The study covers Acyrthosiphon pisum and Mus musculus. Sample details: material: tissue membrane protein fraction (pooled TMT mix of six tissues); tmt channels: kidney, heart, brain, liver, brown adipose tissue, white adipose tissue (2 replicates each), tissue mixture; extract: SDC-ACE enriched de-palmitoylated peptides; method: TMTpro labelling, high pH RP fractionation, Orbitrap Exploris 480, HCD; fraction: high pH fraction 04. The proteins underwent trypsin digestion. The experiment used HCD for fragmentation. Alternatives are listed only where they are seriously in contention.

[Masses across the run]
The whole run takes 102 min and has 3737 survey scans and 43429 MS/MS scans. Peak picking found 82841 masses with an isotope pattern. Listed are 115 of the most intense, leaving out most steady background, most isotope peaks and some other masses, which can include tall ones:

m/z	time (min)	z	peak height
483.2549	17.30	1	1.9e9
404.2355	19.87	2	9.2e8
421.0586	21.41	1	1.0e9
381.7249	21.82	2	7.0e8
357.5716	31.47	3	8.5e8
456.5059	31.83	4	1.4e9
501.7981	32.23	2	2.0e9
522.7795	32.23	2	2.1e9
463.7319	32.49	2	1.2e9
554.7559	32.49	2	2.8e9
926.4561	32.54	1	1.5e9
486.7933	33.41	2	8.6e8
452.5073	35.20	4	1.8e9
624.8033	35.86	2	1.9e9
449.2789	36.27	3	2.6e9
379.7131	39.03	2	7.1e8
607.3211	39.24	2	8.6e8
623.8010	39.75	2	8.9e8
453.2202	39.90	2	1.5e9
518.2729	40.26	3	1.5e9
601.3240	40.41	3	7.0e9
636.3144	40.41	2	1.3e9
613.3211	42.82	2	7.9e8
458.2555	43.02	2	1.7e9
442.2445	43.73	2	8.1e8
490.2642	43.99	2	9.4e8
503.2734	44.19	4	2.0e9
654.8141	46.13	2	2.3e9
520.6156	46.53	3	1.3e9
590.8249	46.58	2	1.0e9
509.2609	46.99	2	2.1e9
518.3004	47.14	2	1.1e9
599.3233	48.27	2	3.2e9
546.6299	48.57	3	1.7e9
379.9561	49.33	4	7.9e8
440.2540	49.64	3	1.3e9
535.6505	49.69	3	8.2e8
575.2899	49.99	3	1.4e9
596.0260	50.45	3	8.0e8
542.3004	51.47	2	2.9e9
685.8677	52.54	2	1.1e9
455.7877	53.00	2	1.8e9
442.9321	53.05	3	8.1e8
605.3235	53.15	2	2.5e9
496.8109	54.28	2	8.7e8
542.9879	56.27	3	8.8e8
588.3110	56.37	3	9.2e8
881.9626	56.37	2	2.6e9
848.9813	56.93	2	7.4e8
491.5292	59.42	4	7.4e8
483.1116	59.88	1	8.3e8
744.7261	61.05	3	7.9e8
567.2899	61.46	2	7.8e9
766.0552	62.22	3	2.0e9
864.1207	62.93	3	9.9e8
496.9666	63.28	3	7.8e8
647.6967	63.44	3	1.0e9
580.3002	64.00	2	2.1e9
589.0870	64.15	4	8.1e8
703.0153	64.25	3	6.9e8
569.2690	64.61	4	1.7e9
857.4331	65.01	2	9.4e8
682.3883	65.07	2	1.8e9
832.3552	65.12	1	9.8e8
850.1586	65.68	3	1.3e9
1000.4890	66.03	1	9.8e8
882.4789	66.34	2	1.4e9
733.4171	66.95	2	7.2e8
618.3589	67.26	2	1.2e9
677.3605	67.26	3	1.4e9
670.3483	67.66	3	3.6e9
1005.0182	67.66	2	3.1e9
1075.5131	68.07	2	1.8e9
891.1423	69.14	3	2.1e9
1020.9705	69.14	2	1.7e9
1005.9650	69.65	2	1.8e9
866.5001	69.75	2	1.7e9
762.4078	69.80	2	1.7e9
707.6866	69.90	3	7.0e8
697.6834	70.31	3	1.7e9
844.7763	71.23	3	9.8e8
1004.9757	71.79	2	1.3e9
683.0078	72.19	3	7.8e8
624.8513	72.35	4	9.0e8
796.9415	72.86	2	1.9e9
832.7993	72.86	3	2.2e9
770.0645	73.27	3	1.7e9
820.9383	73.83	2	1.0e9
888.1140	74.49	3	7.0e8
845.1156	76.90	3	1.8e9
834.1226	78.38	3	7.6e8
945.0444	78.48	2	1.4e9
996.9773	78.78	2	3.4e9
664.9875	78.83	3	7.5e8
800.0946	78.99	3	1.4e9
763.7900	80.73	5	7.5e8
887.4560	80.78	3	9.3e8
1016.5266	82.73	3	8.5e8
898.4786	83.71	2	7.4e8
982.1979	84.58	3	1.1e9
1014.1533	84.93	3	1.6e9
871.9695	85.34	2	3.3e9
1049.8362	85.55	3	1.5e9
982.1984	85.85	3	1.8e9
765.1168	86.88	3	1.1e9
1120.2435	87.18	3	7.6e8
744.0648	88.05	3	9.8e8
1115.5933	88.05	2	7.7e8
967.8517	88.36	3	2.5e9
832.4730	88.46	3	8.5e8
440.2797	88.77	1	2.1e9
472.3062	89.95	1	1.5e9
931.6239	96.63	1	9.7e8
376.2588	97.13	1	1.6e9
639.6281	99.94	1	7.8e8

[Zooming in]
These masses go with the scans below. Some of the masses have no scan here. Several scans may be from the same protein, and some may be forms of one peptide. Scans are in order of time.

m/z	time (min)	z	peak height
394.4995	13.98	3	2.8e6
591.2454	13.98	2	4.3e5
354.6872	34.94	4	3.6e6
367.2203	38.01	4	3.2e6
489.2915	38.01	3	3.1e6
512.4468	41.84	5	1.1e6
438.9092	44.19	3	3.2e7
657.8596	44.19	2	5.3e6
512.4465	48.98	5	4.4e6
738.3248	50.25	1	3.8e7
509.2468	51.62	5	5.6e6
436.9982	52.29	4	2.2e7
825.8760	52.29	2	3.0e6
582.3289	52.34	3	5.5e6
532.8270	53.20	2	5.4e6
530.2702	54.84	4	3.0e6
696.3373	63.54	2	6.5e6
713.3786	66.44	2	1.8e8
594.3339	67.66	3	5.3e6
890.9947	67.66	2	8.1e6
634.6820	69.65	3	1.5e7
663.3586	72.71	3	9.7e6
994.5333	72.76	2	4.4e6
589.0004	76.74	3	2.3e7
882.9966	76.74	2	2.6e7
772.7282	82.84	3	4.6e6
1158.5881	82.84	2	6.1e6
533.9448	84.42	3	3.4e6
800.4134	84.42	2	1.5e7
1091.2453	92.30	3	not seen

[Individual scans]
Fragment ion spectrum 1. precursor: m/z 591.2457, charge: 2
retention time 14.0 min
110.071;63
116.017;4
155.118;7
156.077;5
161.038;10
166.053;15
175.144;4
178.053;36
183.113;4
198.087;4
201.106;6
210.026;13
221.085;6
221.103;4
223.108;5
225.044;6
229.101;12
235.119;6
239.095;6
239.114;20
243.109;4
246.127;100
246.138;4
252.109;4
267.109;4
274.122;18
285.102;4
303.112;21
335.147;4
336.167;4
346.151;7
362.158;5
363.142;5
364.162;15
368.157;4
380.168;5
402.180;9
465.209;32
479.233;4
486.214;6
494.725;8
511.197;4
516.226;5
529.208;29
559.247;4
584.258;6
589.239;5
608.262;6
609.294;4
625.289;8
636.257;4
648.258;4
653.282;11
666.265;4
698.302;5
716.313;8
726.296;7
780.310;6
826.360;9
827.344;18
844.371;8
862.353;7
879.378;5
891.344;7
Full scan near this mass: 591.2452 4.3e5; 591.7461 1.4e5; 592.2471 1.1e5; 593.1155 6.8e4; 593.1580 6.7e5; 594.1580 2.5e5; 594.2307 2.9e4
Likeliest peptide: C[+57.0215]LQNHPEHM[+15.9949] (very strong)
Annotation: a2+ (246.127), imm(H) (110.071), y4-CH4SO+ (465.209), y4+ (529.208), y2+ (303.112), y2-CH4SO+ (239.114), b2+ (274.122), int(HPE) (364.162), y1+ (166.053), b5+ (653.282), b3+ (402.180), y7-CH4SO+ (844.371), y6-CH4SO+ (716.313), a5+ (625.289), int(HPE-H2O) (346.151), b7-NH3+ (862.353), y7-NH3+ (891.344), y6+ (780.310), int(HP) (235.119), b7+ (879.378), b4+ (516.226), int(QNH) (380.168), y3-CH4SO+ (368.157), y4-H2O+ (511.197), p-CH4SO++ (559.247), y5-H2O+ (648.258), b5-NH3+ (636.257), y2-H2O+ (285.102), y5+ (666.265), int(EH) (267.109), int(NH) (252.109), int(QN) (243.109)

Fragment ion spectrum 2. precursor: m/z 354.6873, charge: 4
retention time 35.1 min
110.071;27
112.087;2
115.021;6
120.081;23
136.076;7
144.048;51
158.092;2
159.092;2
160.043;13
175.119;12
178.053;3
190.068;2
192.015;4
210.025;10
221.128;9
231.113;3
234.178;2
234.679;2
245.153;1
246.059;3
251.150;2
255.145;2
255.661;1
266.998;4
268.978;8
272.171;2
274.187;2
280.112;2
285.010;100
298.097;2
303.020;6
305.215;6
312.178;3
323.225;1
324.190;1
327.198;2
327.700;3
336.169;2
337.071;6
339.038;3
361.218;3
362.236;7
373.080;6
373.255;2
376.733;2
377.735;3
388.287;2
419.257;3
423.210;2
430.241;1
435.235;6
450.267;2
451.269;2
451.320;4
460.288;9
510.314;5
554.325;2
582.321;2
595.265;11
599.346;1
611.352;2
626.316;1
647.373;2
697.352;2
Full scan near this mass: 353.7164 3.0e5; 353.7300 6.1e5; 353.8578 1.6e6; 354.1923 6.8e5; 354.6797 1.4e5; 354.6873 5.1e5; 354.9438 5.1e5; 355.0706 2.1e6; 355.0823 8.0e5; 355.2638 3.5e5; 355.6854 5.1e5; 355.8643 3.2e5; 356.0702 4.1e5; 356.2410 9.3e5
Likeliest peptide: [+304.2071]-NYHAWQHR (very strong)
Annotation: imm(H) (110.071), y1+ (175.119), imm(Y) (136.076), cleaved tag (305.215), b1+ (419.257), y2+ (312.178), b2+ (582.321), y1-NH3+ (158.092), y5+ (697.352), imm(R-NH3) (112.087), y3-NH3+ (423.210), imm(W) (159.092), a2+ (554.325), y4+ (626.316)

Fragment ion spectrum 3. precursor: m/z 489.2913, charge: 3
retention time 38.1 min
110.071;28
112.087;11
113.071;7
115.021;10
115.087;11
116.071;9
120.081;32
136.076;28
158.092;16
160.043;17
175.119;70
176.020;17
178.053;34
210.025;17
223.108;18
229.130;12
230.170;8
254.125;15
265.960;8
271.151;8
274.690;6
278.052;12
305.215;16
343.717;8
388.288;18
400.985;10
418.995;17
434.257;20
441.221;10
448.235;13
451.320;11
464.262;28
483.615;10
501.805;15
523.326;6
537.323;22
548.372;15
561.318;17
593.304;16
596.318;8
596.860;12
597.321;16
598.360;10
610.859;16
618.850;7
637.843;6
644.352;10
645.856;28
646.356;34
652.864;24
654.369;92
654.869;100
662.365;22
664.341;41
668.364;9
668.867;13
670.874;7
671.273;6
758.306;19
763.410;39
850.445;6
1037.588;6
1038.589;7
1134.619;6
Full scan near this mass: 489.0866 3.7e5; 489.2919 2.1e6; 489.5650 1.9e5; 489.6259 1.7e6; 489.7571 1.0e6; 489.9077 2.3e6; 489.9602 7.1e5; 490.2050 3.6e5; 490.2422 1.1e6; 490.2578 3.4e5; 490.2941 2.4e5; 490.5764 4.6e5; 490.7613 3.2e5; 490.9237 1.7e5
Likeliest peptide: NRK[+304.2071]VAEAFAR (very strong)
Annotation: y1+ (175.119), y6+ (664.341), y7+ (763.410), imm(F) (120.081), y4+ (464.262), b7++ (537.323), b8++ (610.859), cleaved tag (305.215), y5+ (593.304), y1-NH3+ (158.092), b2-NH3+ (254.125), b6++ (501.805), y2-NH3+ (229.130), imm(R-NH3) (112.087), y8++ (598.360), p-NH3+++ (483.615), b3-NH3++ (343.717), b2+ (271.151)

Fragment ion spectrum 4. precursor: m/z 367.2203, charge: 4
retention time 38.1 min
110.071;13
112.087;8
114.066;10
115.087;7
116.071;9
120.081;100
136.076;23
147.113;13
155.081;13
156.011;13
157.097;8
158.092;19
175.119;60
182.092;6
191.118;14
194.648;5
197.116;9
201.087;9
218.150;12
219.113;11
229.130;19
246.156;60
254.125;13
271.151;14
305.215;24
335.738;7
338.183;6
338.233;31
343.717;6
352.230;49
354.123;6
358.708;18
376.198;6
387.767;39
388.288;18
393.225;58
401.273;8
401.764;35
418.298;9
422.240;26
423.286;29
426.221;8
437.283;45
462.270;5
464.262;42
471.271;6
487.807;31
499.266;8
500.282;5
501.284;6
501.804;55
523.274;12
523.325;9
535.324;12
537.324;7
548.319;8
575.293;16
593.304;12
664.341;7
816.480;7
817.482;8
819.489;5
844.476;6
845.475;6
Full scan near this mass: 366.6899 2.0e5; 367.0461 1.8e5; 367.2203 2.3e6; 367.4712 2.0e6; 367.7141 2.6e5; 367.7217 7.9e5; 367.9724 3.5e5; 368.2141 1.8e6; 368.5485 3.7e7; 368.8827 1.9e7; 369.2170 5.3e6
Same neutral mass as scan 3, at another charge and at about the same time. The peaks in common include scan 3's b2+, b6++, b7++, y1+, y4+, y5+ and y6+.
Likeliest peptide: NRK[+304.2071]VAEAFAR (very strong)
Annotation: imm(F) (120.081), y1+ (175.119), y2+ (246.156), y3+ (393.225), b6++ (501.804), b3++ (352.230), b5++ (437.283), y4+ (464.262), b4++ (401.764), cleaved tag (305.215), y1-NH3+ (158.092), y2-NH3+ (229.130), y5-H2O+ (575.293), b2+ (271.151), int(AF-CO) (191.118), b2-NH3+ (254.125), y5+ (593.304), int(AF) (219.113), y3++ (197.116), int(AE) (201.087), imm(R-NH3) (112.087), y6+ (664.341), b7++ (537.324), y3-NH3+ (376.198), b3-NH3++ (343.717)

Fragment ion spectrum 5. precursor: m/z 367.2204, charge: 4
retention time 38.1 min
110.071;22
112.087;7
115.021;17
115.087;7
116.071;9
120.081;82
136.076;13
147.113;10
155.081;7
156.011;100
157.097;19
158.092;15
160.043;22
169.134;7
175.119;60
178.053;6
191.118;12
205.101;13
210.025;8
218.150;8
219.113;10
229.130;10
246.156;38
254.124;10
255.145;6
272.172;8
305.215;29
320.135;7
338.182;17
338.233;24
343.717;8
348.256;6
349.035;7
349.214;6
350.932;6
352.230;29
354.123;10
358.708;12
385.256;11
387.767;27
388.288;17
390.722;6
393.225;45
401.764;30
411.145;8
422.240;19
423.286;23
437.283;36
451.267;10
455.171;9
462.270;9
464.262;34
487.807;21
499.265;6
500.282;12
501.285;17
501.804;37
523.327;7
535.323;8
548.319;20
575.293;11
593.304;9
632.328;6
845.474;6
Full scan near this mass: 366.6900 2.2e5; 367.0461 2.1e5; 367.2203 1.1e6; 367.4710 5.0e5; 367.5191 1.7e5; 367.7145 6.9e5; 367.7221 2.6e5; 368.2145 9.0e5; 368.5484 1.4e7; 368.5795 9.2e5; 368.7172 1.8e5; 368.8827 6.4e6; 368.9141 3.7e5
Same precursor as scan 4 and at about the same time. The peaks in common include that scan's b4++, b5++, b6++, y1+, y2+, y3+, y4+ and y5+.
Likeliest peptide: NRK[+304.2071]VAEAFAR (very strong)
Annotation: imm(F) (120.081), y1+ (175.119), y3+ (393.225), y2+ (246.156), b6++ (501.804), b5++ (437.283), y4+ (464.262), b4++ (401.764), b3++ (352.230), cleaved tag (305.215), y1-NH3+ (158.092), int(AF-CO) (191.118), y5-H2O+ (575.293), b2-NH3+ (254.124), y2-NH3+ (229.130), int(AF) (219.113), y5+ (593.304), b3-NH3++ (343.717), imm(R-NH3) (112.087)

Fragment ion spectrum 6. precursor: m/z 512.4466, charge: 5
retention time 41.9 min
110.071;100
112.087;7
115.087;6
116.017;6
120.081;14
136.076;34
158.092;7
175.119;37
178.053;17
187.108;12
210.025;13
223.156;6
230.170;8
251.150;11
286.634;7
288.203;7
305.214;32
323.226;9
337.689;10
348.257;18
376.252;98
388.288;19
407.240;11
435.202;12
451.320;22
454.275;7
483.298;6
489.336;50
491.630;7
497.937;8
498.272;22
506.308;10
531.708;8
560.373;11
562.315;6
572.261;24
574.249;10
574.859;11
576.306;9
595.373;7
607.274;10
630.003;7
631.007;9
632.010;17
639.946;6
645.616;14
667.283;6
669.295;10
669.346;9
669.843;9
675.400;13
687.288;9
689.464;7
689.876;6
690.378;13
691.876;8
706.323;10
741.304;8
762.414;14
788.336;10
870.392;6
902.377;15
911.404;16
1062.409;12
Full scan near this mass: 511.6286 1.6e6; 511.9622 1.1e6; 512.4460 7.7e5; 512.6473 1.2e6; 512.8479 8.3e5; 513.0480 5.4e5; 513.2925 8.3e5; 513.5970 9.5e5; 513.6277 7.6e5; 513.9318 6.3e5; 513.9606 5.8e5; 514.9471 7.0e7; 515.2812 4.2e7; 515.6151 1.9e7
Likeliest peptide: [+304.2071]-ALADVM[+15.9949]RPQGHC[+57.0215]NTDHMER (very strong)
Annotation: imm(H) (110.071), b1+ (376.252), b2+ (489.336), y1+ (175.119), cleaved tag (305.214), y4+ (572.261), a1+ (348.257), y7+ (902.377), b4+ (675.400), y3+ (435.202), y8+ (1062.409), b3+ (560.373), y6+ (788.336), y5+ (687.288), y8++ (531.708), y12++ (741.304), y4++ (286.634), y1-NH3+ (158.092), imm(R-NH3) (112.087)

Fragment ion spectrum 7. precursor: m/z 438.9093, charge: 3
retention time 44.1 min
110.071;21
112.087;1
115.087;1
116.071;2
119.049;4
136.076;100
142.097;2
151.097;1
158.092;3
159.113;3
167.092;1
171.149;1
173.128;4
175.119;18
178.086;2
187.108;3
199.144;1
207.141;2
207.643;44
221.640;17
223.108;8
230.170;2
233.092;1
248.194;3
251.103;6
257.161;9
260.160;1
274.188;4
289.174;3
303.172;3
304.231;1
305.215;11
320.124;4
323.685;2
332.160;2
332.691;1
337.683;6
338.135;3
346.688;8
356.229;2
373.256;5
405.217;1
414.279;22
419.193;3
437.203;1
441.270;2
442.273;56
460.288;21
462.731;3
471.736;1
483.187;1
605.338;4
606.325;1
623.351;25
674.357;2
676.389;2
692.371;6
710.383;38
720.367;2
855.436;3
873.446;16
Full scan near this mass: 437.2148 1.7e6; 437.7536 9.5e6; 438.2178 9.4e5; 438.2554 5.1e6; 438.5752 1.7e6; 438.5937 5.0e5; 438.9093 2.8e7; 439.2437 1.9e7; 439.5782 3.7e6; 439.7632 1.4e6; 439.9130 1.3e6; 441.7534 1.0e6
Likeliest peptide: [+304.2071]-HYSYSVVR (very strong)
Annotation: imm(Y) (136.076), b1+ (442.273), y6+ (710.383), y5+ (623.351), a1+ (414.279), y4+ (460.288), imm(H) (110.071), y1+ (175.119), b1++ (221.640), y7+ (873.446), cleaved tag (305.215), y2-NH3+ (257.161), int(YS-CO) (223.108), b3++ (346.688), int(YS) (251.103), b3+ (692.371), b3-H2O++ (337.683), y3+ (373.256), y2+ (274.188), b2+ (605.338), int(SYS-H2O) (320.124), b2++ (303.172), y1-NH3+ (158.092), b4+ (855.436), int(SV) (187.108), b5-H2O++ (462.731), int(SYS) (338.135), int(SV-CO) (159.113), b3-H2O+ (674.357), y3-NH3+ (356.229), int(VV-CO) (171.149), int(YS-H2O) (233.092), int(VV) (199.144), imm(R-NH3) (112.087), int(SYSV) (437.203), y5-NH3+ (606.325), b5++ (471.736)

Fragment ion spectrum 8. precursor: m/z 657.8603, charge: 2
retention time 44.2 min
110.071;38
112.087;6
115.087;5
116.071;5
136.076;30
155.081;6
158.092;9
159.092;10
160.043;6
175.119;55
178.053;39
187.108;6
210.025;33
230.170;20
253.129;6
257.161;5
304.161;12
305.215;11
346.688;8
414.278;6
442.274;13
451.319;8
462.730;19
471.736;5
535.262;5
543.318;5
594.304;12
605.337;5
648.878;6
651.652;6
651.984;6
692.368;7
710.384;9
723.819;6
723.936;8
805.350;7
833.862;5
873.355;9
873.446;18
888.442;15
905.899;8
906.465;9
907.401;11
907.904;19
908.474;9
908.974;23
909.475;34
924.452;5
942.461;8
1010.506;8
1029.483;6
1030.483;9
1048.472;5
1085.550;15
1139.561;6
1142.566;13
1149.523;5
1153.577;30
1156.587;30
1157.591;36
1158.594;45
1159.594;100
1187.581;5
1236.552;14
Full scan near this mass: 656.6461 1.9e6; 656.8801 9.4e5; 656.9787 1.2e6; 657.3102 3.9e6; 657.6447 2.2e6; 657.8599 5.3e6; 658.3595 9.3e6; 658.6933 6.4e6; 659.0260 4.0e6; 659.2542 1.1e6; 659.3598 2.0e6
The same neutral mass as scan 7, in a different charge state and at about the same time. Recurring here: scan 7's b1+, b2+, b3+, b5++, y1+, y6+ and y7+.
Likeliest peptide: [+304.2071]-HYSYSVVR (very strong)
Annotation: y1+ (175.119), imm(H) (110.071), imm(Y) (136.076), b5-H2O++ (462.730), y7+ (873.446), b1+ (442.274), cleaved tag (305.215), y6+ (710.384), y1-NH3+ (158.092), b5+ (942.461), y6-H2O++ (346.688), b3+ (692.368), a1+ (414.278), imm(R-NH3) (112.087), b2+ (605.337), b5++ (471.736), y2-NH3+ (257.161), b5-H2O+ (924.452)

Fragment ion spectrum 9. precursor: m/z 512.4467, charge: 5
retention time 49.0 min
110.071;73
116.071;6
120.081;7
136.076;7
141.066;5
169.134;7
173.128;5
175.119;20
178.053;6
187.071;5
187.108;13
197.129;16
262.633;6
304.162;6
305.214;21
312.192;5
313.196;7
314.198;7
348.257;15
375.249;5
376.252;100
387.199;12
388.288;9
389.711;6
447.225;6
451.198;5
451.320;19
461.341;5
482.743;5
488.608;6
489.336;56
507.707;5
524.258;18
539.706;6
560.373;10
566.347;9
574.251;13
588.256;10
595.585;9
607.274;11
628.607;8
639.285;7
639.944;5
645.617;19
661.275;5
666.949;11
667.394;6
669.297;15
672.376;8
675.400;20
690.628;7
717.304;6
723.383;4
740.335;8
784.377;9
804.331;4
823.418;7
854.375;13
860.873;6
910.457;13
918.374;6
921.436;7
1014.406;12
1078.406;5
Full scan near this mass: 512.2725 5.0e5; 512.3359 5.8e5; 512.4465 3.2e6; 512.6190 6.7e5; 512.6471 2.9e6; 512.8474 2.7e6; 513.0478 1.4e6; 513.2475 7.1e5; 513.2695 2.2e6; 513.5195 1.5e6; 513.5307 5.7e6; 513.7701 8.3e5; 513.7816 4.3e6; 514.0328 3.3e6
Same precursor as scan 6, but 7 min later. A modification may sit on another residue here, which would move the fragments between the two sites. Recurring here: that scan's b1+, b2+, b3+, b4+ and y1+.
Likeliest peptide: [+304.2071]-ALADVMRPQGHC[+57.0215]NTDHM[+15.9949]ER (very strong)
Annotation: b1+ (376.252), imm(H) (110.071), b2+ (489.336), cleaved tag (305.214), b4+ (675.400), y1+ (175.119), y4-CH4SO+ (524.258), a1+ (348.257), y7-CH4SO+ (854.375), y8-CH4SO+ (1014.406), y3-CH4SO+ (387.199), y16+++ (666.949), y4+ (588.256), b3+ (560.373), y14+++ (595.585), y15+++ (628.607), y6-CH4SO+ (740.335), b10++ (672.376), y5-CH4SO+ (639.285), y17+++ (690.628), y7+ (918.374), y8++ (539.706), y2+ (304.162), y8+ (1078.406), y8-CH4SO++ (507.707), a2+ (461.341), y3+ (451.198), int(AD) (187.071), y6+ (804.331)

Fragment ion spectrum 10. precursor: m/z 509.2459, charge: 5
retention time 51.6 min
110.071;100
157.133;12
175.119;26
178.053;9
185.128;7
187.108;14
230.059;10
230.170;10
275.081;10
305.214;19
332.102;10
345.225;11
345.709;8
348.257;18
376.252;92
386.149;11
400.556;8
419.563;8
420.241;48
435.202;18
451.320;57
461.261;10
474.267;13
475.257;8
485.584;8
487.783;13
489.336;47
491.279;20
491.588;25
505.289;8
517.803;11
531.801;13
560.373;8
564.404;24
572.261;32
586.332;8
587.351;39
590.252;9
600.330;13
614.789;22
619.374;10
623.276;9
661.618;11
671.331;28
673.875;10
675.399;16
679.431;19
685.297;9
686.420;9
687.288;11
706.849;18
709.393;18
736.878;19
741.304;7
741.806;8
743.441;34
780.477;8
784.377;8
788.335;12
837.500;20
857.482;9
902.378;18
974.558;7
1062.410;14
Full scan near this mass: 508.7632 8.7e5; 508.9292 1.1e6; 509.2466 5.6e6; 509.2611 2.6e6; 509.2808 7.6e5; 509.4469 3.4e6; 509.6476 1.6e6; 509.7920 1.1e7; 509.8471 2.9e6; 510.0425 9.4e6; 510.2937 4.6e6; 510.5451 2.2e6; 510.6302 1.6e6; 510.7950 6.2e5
Relative to scan 6, the neutral mass is about 16.00 Da lighter. Shared peaks include that scan's y1+, y3+, y4+, y5+, y6+, y7+, y8+ and y12++.
Likeliest peptide: [+304.2071]-ALADVMRPQGHC[+57.0215]NTDHMER (very strong)
Annotation: imm(H) (110.071), b1+ (376.252), b2+ (489.336), y4+ (572.261), y1+ (175.119), cleaved tag (305.214), y3+ (435.202), a1+ (348.257), y7+ (902.378), b4+ (675.399), y8+ (1062.410), y6+ (788.335), y5+ (687.288), y16+++ (661.618), y15+++ (623.276), y17+++ (685.297), y14+++ (590.252), b3+ (560.373), y12++ M+1 (741.806), y12++ (741.304)

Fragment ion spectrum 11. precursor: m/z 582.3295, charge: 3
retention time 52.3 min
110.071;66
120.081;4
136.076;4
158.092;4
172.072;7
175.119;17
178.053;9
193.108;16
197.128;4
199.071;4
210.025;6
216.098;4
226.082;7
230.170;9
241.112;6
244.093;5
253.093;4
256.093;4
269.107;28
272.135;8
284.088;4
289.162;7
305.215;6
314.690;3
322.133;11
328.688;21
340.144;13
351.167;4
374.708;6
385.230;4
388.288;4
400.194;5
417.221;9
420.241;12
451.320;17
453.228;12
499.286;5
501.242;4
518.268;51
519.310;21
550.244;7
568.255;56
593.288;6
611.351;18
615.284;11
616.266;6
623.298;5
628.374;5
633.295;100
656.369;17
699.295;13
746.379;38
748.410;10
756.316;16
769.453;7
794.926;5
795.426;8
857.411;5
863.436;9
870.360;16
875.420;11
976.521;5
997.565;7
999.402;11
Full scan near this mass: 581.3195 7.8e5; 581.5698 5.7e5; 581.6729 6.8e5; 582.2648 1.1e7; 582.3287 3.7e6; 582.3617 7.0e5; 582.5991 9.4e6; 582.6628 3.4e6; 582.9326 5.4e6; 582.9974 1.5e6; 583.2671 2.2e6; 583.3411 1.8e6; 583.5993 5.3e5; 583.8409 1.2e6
Likeliest peptide: [+304.2071]-DVHLIDHC[+57.0215]K[+304.2071] (very strong)
Annotation: imm(H) (110.071), b3++ (328.688), b2+ (519.310), y2+ (611.351), y1+ (451.320), b3+ (656.369), b1+ (420.241), y3+ (748.410), y4+ (863.436), b4+ (769.453), b6+ (997.565), y3++ (374.708), cleaved tag (305.215), b6++ (499.286), a3+ (628.374), y5+ (976.521), b4++ (385.230)

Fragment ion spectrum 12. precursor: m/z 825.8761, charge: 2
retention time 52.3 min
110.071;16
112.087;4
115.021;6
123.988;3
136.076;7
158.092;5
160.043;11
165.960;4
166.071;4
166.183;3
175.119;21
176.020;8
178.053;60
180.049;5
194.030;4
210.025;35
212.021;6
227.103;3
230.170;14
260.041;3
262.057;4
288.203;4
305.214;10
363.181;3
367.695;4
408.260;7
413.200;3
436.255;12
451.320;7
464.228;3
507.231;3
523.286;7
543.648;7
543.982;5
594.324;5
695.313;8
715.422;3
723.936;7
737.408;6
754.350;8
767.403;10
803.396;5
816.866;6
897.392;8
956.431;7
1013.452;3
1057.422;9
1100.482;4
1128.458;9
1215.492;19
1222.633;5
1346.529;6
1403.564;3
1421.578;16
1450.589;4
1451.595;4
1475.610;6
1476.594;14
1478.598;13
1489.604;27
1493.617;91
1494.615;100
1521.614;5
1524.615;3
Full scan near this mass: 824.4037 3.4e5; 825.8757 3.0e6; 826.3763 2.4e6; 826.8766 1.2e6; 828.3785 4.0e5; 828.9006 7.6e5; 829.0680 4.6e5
Likeliest peptide: [+304.2071]-MSAC[+57.0215]AMGSSTMGR (very strong)
Annotation: y1+ (175.119), y12+ (1215.492), b1+ (436.255), cleaved tag (305.214), y11+ (1128.458), y10+ (1057.422), y7+ (695.313), b4+ (754.350), y9+ (897.392), a1+ (408.260), b6+ (956.431), b2+ (523.286), p-H2O++ (816.866), b3+ (594.324), y1-NH3+ (158.092), imm(R-NH3) (112.087), b8+ (1100.482), y3+ (363.181), y4+ (464.228), b7+ (1013.452)

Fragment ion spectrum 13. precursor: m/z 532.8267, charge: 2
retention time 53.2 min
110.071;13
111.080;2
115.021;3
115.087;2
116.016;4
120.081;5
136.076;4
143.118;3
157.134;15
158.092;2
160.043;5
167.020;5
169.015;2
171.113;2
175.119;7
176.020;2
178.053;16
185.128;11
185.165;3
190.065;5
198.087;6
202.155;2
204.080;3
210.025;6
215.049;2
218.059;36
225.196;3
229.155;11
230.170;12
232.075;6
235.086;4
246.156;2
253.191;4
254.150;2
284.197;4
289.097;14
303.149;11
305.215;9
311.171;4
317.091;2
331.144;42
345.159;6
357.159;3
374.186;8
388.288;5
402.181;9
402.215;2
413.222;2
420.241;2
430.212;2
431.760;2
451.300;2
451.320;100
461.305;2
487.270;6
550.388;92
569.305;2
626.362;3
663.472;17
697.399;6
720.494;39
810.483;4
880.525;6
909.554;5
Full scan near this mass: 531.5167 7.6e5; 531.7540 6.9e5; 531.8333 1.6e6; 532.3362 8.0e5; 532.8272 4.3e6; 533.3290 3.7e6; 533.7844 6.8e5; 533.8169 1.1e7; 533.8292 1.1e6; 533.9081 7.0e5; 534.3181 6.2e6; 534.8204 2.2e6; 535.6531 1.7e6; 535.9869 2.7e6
Likeliest peptide: LAC[+57.0215]GLVK[+304.2071] (strong)
Annotation: y1+ (451.320), y2+ (550.388), int(C[+57.0215]GL) (331.144), y4+ (720.494), int(C[+57.0215]G) (218.059), y3+ (663.472), a2+ (157.134), int(AC[+57.0215]G) (289.097), b2+ (185.128), b4+ (402.181), cleaved tag (305.215), a4+ (374.186), y5+ (880.525), b3+ (345.159), int(AC[+57.0215]) (232.075), int(C[+57.0215]G-CO) (190.065), int(AC[+57.0215]-CO) (204.080), int(GL-CO) (143.118), int(GL) (171.113), int(C[+57.0215]GLV) (430.212)

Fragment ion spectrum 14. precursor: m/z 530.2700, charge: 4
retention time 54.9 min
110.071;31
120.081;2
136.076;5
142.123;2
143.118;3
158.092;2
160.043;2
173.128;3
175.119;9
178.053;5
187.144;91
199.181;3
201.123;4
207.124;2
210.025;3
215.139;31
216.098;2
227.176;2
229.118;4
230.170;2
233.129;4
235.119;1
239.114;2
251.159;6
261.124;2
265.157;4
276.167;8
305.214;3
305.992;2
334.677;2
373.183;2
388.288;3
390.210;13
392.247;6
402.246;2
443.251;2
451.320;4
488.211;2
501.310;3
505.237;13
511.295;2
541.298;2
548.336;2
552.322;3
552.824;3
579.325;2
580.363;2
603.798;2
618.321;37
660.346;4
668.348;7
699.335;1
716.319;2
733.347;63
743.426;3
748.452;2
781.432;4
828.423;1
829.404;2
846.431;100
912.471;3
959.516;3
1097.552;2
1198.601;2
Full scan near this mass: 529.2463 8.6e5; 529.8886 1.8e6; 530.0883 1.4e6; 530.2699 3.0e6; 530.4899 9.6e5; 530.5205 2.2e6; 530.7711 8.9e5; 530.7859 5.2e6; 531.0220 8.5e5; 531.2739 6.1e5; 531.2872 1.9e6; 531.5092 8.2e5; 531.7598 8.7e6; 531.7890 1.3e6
Likeliest peptide: [+304.2071]-SHMPYTNAMIHEVQR (very strong)
Annotation: imm(H) (110.071), y1+ (175.119), y5+ (668.348), b1+ (392.247), imm(Y) (136.076), b2++ (265.157), y6+ (781.432), b3+ (660.346), cleaved tag (305.214), a2+ (501.310), y7+ (912.471), y1-NH3+ (158.092), b8++ (603.798), y10+ (1198.601), y5++ (334.677), y3+ (402.246), b2-H2O+ (511.295), y9+ (1097.552)

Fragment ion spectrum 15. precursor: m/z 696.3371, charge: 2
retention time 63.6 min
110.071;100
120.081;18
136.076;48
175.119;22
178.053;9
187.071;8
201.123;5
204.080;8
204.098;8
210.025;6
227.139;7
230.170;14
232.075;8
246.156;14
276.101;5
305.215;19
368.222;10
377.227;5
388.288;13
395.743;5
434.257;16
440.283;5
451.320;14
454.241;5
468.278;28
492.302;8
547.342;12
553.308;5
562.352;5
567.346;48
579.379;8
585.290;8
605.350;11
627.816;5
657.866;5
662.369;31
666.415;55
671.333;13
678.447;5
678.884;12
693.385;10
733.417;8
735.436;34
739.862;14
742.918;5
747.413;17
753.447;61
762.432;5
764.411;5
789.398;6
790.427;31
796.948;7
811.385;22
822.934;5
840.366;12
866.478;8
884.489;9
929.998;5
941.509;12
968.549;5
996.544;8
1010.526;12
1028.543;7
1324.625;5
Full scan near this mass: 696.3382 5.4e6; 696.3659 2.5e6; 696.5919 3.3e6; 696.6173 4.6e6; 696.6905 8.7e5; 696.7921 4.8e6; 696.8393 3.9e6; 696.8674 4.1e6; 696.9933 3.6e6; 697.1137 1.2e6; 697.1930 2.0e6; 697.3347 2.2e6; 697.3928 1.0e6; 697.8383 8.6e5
Likeliest peptide: [+304.2071]-YVVSMGSC[+57.0215]AN (very strong)
Annotation: b4+ (753.447), b3+ (666.415), imm(Y) (136.076), b2+ (567.346), b4-H2O+ (735.436), b1+ (468.278), cleaved tag (305.215), b7-H2O+ (1010.526), b6+ (941.509), b5+ (884.489), y2+ (204.098), b5-H2O+ (866.478), y2-NH3+ (187.071), b7+ (1028.543), int(SMG) (276.101), a1+ (440.283)

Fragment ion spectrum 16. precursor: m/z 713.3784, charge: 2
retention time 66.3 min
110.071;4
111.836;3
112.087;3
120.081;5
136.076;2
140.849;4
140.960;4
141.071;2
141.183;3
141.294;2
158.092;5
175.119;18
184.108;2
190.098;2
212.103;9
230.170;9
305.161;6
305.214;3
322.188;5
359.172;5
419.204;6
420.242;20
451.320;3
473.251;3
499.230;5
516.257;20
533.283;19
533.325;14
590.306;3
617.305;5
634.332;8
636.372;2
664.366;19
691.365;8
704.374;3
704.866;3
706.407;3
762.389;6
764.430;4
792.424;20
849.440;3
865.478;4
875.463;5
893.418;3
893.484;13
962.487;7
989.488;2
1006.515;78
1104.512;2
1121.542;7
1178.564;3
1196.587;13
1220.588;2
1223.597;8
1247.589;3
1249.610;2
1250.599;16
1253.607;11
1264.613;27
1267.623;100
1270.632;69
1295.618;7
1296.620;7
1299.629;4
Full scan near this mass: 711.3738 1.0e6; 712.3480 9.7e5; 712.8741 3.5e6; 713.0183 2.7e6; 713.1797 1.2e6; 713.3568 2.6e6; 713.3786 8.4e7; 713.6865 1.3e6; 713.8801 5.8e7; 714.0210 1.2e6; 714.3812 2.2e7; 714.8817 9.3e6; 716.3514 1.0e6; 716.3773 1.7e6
Likeliest peptide: [+304.2071]-DLMQTPNFR (very strong)
Annotation: y8+ (1006.515), b4+ (792.424), y4-NH3+ (516.257), b1+ (420.242), b3+ (664.366), y4+ (533.283), y1+ (175.119), b2+ (533.325), int(PN) (212.103), y5+ (634.332), y3-NH3+ (419.204), y6+ (762.389), y2-NH3+ (305.161), imm(F) (120.081), int(PNF) (359.172), b5-H2O+ (875.463), y2+ (322.188), y5-NH3+ (617.305), y1-NH3+ (158.092), a4+ (764.430), p-NH3++ (704.866), cleaved tag (305.214), imm(R-NH3) (112.087), p-H2O++ (704.374), a3+ (636.372), int(PN-CO) (184.108), y8-NH3+ (989.488)

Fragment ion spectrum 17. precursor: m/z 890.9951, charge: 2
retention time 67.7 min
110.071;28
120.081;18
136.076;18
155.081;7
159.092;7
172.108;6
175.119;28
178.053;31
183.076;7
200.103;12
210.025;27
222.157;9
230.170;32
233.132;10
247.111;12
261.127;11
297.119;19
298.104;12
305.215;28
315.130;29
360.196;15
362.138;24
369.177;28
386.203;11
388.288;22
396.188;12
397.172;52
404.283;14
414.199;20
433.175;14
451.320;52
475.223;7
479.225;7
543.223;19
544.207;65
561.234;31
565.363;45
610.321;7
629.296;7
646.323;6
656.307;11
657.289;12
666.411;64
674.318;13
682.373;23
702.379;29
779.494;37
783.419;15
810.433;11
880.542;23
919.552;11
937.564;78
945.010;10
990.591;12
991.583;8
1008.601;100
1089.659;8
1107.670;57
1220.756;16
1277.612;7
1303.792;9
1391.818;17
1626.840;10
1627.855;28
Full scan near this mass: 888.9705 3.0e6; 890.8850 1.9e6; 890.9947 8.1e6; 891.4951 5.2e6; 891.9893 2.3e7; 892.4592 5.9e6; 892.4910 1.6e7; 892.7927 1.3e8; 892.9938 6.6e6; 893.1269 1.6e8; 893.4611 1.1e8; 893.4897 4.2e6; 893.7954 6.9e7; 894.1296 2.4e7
Likeliest peptide: QADVM[+15.9949]IVAGTLTNK[+304.2071] (very strong)
Annotation: y7+ (1008.601), y6+ (937.564), b5-NH3+ (544.207), y3+ (666.411), y8+ (1107.670), y1+ (451.320), b4-NH3+ (397.172), y2+ (565.363), y4+ (779.494), b5+ (561.234), b3+ (315.130), cleaved tag (305.215), int(DVM[+15.9949]) (362.138), y5+ (880.542), b4+ (414.199), b5-H2O+ (543.223), b3-H2O+ (297.119), y9+ (1220.756), int(VM[+15.9949]I) (360.196), int(ADVM[+15.9949]) (433.175), b6+ (674.318), b4-H2O+ (396.188), b6-NH3+ (657.289), b3-NH3+ (298.104), b2+ (200.103), int(VM[+15.9949]) (247.111), y7-H2O+ (990.591), int(M[+15.9949]I) (261.127), b6-H2O+ (656.307), a4+ (386.203), y6-H2O+ (919.552), int(M[+15.9949]I-CO) (233.132), y10-CH4SO+ (1303.792), y8-H2O+ (1089.659), y7-NH3+ (991.583), b2-NH3+ (183.076), int(DVM[+15.9949]I) (475.223), b6-CH4SO+ (610.321), a6+ (646.323), a2+ (172.108)

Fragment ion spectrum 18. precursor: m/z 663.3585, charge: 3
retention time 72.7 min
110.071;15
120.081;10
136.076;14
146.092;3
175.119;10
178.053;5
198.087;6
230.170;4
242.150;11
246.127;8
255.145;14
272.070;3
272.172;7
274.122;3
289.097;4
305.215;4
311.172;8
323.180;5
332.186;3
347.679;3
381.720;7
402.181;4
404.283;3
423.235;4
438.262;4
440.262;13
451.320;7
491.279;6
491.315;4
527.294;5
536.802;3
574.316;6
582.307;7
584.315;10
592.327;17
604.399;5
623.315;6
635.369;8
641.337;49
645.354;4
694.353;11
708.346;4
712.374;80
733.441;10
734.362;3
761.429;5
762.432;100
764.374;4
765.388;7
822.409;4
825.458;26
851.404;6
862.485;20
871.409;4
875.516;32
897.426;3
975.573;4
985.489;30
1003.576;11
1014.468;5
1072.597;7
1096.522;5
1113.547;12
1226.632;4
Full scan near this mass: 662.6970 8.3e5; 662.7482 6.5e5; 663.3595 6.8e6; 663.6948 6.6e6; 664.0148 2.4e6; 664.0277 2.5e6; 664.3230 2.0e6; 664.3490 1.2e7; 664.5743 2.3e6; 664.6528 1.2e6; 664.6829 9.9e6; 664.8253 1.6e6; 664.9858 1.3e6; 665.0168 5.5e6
Likeliest peptide: [+304.2071]-GETAVLQC[+57.0215]IAGGSPAPR (very strong)
Annotation: b5+ (762.432), y8+ (712.374), y7+ (641.337), b6+ (875.516), y10+ (985.489), y9+ (825.458), b3+ (592.327), y2-NH3+ (255.145), y4+ (440.262), y11+ (1113.547), b7+ (1003.576), int(LQ) (242.150), y6+ (584.315), y1+ (175.119), int(C[+57.0215]I-CO) (246.127), y2+ (272.172), b3-H2O+ (574.316), b2+ (491.279), y11-NH3+ (1096.522), y5+ (527.294), a7+ (975.573), b4-H2O+ (645.354), cleaved tag (305.215), y4-NH3+ (423.235), int(QC[+57.0215]) (289.097), y12+ (1226.632), int(LQC[+57.0215]) (402.181), int(C[+57.0215]I) (274.122)

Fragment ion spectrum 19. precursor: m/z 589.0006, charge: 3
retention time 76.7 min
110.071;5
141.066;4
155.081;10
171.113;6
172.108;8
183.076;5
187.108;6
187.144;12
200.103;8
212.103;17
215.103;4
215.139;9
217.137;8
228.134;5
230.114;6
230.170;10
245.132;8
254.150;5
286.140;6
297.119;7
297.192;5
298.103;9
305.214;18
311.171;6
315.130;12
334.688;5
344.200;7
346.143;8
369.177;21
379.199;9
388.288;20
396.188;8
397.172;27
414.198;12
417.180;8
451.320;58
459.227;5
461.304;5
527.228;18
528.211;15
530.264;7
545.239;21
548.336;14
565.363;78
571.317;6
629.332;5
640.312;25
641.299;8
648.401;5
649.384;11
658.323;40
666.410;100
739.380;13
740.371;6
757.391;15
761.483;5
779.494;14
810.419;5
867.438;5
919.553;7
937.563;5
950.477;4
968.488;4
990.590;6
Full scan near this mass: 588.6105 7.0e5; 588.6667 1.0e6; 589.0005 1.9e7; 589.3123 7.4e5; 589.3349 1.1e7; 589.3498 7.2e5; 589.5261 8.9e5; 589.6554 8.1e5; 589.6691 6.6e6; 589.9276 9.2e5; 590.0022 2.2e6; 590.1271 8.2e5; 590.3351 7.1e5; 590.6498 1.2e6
Compared with scan 17, this peptide measures about 16.00 Da lighter. The peaks in common include that scan's b2+, b3+, b4+, y1+, y2+, y3+, y4+ and y6+. Moved by the same mass: that scan's b5+ to 545.239, b6+ to 658.323.
Likeliest peptide: QADVMIVAGTLTNK[+304.2071] (very strong)
Annotation: y3+ (666.410), y2+ (565.363), y1+ (451.320), b6+ (658.323), b4-NH3+ (397.172), b6-H2O+ (640.312), b5+ (545.239), cleaved tag (305.214), b5-H2O+ (527.228), int(AGT-H2O) (212.103), b7+ (757.391), b5-NH3+ (528.211), y2-NH3+ (548.336), y4+ (779.494), b7-H2O+ (739.380), b3+ (315.130), int(TL-CO) (187.144), b4+ (414.198), y3-NH3+ (649.384), b3-NH3+ (298.103), int(TL) (215.139), int(DVM) (346.143), int(MI-CO) (217.137), a2+ (172.108), int(MI) (245.132), b4-H2O+ (396.188), int(ADVM) (417.180), b6-NH3+ (641.299), b2+ (200.103), int(VMI) (344.200), b3-H2O+ (297.119), y6-H2O+ (919.553), int(ADV) (286.140), int(AGT) (230.114), int(DV-CO) (187.108), y7-H2O+ (990.590), b7-NH3+ (740.371), int(VA) (171.113), b2-NH3+ (183.076), int(DVMI) (459.227), y4-H2O+ (761.483), b8-H2O+ (810.419), y3-H2O+ (648.401), y6+ (937.563), int(VAG) (228.134), b9-H2O+ (867.438), b10-H2O+ (968.488), int(DV) (215.103)

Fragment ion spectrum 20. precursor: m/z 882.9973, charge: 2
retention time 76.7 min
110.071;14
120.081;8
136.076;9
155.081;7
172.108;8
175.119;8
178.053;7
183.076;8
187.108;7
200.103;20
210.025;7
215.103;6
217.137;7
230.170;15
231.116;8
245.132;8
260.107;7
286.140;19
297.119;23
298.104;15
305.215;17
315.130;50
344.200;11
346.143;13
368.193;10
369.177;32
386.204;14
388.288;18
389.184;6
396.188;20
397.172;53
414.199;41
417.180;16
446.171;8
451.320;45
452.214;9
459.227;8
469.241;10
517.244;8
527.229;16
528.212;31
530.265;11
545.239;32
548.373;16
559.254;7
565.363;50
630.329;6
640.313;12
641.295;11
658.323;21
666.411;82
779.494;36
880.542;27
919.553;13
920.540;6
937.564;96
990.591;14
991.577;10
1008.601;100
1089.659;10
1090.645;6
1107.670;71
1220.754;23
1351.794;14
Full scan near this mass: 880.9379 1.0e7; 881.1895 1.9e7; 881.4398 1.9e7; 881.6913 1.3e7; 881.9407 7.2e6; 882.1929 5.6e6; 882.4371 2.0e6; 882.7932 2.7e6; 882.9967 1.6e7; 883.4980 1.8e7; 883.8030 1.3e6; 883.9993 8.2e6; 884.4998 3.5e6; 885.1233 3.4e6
Same neutral mass as scan 19, at another charge and at about the same time. The peaks in common include scan 19's b4+, b5+, b6+, y1+, y2+, y3+, y4+ and y6+.
Likeliest peptide: QADVMIVAGTLTNK[+304.2071] (very strong)
Annotation: y7+ (1008.601), y6+ (937.564), y3+ (666.411), y8+ (1107.670), b4-NH3+ (397.172), b3+ (315.130), y2+ (565.363), y1+ (451.320), b4+ (414.199), y4+ (779.494), b5+ (545.239), b5-NH3+ (528.212), y5+ (880.542), b3-H2O+ (297.119), y9+ (1220.754), b6+ (658.323), b4-H2O+ (396.188), b2+ (200.103), int(ADV) (286.140), cleaved tag (305.215), b5-H2O+ (527.229), int(ADVM) (417.180), b3-NH3+ (298.104), y10+ (1351.794), y7-H2O+ (990.591), a4+ (386.204), int(DVM) (346.143), y6-H2O+ (919.553), b6-H2O+ (640.313), b6-NH3+ (641.295), int(VMI) (344.200), y8-H2O+ (1089.659), y7-NH3+ (991.577), int(MI) (245.132), a2+ (172.108), int(DVMI) (459.227), b2-NH3+ (183.076), int(VM) (231.116), a5+ (517.244), int(MI-CO) (217.137), int(DV-CO) (187.108), a6+ (630.329), y6-NH3+ (920.540), y8-NH3+ (1090.645), int(DV) (215.103)

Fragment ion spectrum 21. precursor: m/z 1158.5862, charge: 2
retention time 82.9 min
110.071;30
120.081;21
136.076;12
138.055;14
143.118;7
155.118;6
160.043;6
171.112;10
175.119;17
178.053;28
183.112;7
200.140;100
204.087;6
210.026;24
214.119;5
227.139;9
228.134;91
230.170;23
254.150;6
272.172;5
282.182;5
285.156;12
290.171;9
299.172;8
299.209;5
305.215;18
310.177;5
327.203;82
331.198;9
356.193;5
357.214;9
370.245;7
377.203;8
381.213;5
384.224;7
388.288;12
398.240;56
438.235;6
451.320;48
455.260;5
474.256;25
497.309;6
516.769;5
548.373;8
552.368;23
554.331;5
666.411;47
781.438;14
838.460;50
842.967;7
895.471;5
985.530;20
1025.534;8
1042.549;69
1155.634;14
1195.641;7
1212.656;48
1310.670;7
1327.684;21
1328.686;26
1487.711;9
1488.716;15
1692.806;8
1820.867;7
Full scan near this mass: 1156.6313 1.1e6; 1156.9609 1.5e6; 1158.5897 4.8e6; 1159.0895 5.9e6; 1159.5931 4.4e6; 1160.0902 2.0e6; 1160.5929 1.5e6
Likeliest peptide: NIVAVGAGFC[+57.0215]DGLGFGDNTK[+304.2071] (very strong)
Annotation: a2+ (200.140), b2+ (228.134), b3+ (327.203), y7+ (1042.549), b4+ (398.240), y5+ (838.460), y9+ (1212.656), y1+ (451.320), y3+ (666.411), y10+ M+1 (1328.686), y2+ (552.368), imm(F) (120.081), y10+ (1327.684), y6+ (985.530), cleaved tag (305.215), y11+ M+1 (1488.716), y8+ (1155.634), y4+ (781.438), int(VGAG) (285.156), int(VA) (171.112), y11+ (1487.711), int(AVGA) (299.172), int(VA-CO) (143.118), a4+ (370.245), b5+ (497.309), b6+ (554.331), b4-NH3+ (381.213), a3+ (299.209), b3-NH3+ (310.177)

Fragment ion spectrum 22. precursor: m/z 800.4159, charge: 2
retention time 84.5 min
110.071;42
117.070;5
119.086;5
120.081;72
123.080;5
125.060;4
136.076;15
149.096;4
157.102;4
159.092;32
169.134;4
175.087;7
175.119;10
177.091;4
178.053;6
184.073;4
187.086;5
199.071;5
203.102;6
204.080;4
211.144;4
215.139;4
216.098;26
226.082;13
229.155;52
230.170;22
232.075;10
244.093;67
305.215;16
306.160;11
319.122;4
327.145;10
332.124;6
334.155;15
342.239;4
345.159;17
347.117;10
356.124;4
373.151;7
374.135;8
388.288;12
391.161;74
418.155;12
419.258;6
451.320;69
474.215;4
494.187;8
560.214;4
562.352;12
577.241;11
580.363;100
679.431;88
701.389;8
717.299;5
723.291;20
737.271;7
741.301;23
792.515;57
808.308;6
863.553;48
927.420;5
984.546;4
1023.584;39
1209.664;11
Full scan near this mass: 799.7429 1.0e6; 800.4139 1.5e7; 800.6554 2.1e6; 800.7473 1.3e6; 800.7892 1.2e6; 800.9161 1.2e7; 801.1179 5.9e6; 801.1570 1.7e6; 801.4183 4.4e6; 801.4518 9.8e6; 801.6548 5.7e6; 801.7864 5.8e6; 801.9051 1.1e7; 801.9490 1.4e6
Likeliest peptide: NEFWC[+57.0215]ALVEK[+304.2071] (very strong)
Annotation: y2+ (580.363), y3+ (679.431), b3+ (391.161), imm(F) (120.081), y1+ (451.320), b2+ (244.093), y4+ (792.515), y5+ (863.553), y6+ (1023.584), imm(W) (159.092), a2+ (216.098), int(C[+57.0215]AL) (345.159), cleaved tag (305.215), int(FW) (334.155), b2-H2O+ (226.082), y2-H2O+ (562.352), int(WC[+57.0215]A) (418.155), b4+ (577.241), int(FW-CO) (306.160), y7+ (1209.664), int(WC[+57.0215]) (347.117), int(C[+57.0215]A) (232.075), int(FWC[+57.0215]) (494.187), b3-NH3+ (374.135), b5+ (737.271), b3-H2O+ (373.151), b6+ (808.308), int(C[+57.0215]A-CO) (204.080), b4-NH3+ (560.214), int(WC[+57.0215]-CO) (319.122)

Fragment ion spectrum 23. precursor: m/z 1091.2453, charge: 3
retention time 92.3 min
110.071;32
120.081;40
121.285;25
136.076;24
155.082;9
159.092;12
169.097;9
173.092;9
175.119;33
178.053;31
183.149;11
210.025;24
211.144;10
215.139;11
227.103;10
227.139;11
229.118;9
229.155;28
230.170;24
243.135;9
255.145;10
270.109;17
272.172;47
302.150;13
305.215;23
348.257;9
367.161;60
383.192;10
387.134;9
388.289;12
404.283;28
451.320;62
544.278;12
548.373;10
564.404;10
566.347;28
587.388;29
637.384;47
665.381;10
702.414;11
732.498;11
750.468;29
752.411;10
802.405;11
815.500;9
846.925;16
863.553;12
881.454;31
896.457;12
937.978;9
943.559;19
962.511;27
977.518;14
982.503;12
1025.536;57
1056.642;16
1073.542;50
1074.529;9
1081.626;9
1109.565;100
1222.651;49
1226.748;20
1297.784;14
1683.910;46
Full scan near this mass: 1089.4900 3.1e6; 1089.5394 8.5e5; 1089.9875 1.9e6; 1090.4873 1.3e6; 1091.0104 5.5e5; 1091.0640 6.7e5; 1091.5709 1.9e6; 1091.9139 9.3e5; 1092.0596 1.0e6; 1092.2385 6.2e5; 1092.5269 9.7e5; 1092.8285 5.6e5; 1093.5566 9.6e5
Likeliest peptide: [+304.2071]-VSSSSELDLPPGDPC[+57.0215]EAGLLQLDVSLLR (very strong)
Annotation: b8+ (1109.565), int(PPGD) (367.161), y19++ (1025.536), b9+ (1222.651), a4+ (637.384), y15+ (1683.910), y1+ (175.119), b6+ (881.454), y5+ (587.388), b1+ (404.283), cleaved tag (305.215), y11+ (1226.748), y8+ (943.559), int(PGD) (270.109), y9+ (1056.642), y12+ (1297.784), y6+ (702.414), b5+ (752.411), b4+ (665.381), y7+ (815.500), int(PC[+57.0215]E) (387.134)

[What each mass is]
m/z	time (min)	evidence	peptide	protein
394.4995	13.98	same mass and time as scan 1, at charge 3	C[+57.0215]LQNHPEHM[+15.9949]	Gpd1
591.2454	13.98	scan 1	C[+57.0215]LQNHPEHM[+15.9949]	Gpd1
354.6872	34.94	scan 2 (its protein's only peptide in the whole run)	[+304.2071]-NYHAWQHR	Fnta (rests on one peptide)
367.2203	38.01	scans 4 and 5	NRK[+304.2071]VAEAFAR	Gpd1
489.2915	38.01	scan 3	NRK[+304.2071]VAEAFAR	Gpd1
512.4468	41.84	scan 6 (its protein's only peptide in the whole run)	[+304.2071]-ALADVM[+15.9949]RPQGHC[+57.0215]NTDHMER	Shisa9 (rests on one peptide)
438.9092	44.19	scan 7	[+304.2071]-HYSYSVVR	Ndufs7
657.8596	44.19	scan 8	[+304.2071]-HYSYSVVR	Ndufs7
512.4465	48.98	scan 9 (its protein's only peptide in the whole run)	[+304.2071]-ALADVMRPQGHC[+57.0215]NTDHM[+15.9949]ER	Shisa9 (rests on one peptide)
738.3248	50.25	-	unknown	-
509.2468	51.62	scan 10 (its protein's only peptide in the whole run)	[+304.2071]-ALADVMRPQGHC[+57.0215]NTDHMER	Shisa9 (rests on one peptide)
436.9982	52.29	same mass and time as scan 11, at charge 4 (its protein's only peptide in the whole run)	[+304.2071]-DVHLIDHC[+57.0215]K[+304.2071]	Poglut1 (rests on one peptide)
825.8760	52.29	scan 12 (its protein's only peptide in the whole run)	[+304.2071]-MSAC[+57.0215]AMGSSTMGR	Tmpo (rests on one peptide)
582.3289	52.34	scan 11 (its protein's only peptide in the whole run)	[+304.2071]-DVHLIDHC[+57.0215]K[+304.2071]	Poglut1 (rests on one peptide)
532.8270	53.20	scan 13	LAC[+57.0215]GLVK[+304.2071]	Capn5
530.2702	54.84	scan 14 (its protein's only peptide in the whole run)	[+304.2071]-SHMPYTNAMIHEVQR	Cyp2c54 (rests on one peptide)
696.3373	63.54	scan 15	[+304.2071]-YVVSMGSC[+57.0215]AN	Ndufs7
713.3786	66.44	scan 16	[+304.2071]-DLMQTPNFR	Gpd1
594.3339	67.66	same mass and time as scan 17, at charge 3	QADVM[+15.9949]IVAGTLTNK[+304.2071]	Ndufs7
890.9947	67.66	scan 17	QADVM[+15.9949]IVAGTLTNK[+304.2071]	Ndufs7
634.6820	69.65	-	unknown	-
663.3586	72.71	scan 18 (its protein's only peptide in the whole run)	[+304.2071]-GETAVLQC[+57.0215]IAGGSPAPR	Lrig2 (rests on one peptide)
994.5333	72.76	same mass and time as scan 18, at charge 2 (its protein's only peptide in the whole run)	[+304.2071]-GETAVLQC[+57.0215]IAGGSPAPR	Lrig2 (rests on one peptide)
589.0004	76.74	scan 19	QADVMIVAGTLTNK[+304.2071]	Ndufs7
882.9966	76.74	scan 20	QADVMIVAGTLTNK[+304.2071]	Ndufs7
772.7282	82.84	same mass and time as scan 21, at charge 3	NIVAVGAGFC[+57.0215]DGLGFGDNTK[+304.2071]	Gpd1
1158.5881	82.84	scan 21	NIVAVGAGFC[+57.0215]DGLGFGDNTK[+304.2071]	Gpd1
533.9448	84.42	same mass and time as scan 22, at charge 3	NEFWC[+57.0215]ALVEK[+304.2071]	Capn5
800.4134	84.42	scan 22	NEFWC[+57.0215]ALVEK[+304.2071]	Capn5
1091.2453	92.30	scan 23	[+304.2071]-VSSSSELDLPPGDPC[+57.0215]EAGLLQLDVSLLR	Myo18a

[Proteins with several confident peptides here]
- Scans 1, 3, 4, 5, 16 and 21: 4 peptides of Glycerol-3-phosphate dehydrogenase [NAD(+)], cytoplasmic (Gpd1, P13707). These scans cover residues 179-187, 205-224, 270-279 and 341-349 of its 349 residues.
- Scans 7, 8, 15, 17, 19 and 20: 3 peptides of NADH dehydrogenase [ubiquinone] iron-sulfur protein 7, mitochondrial (Ndufs7, Q9DC70). These scans cover residues 127-140, 157-166 and 172-179 of its 224 residues.
- Scans 13 and 22: 2 peptides of Calpain-5 (Capn5, O08688). These scans cover residues 156-165 and 244-250 of its 640 residues.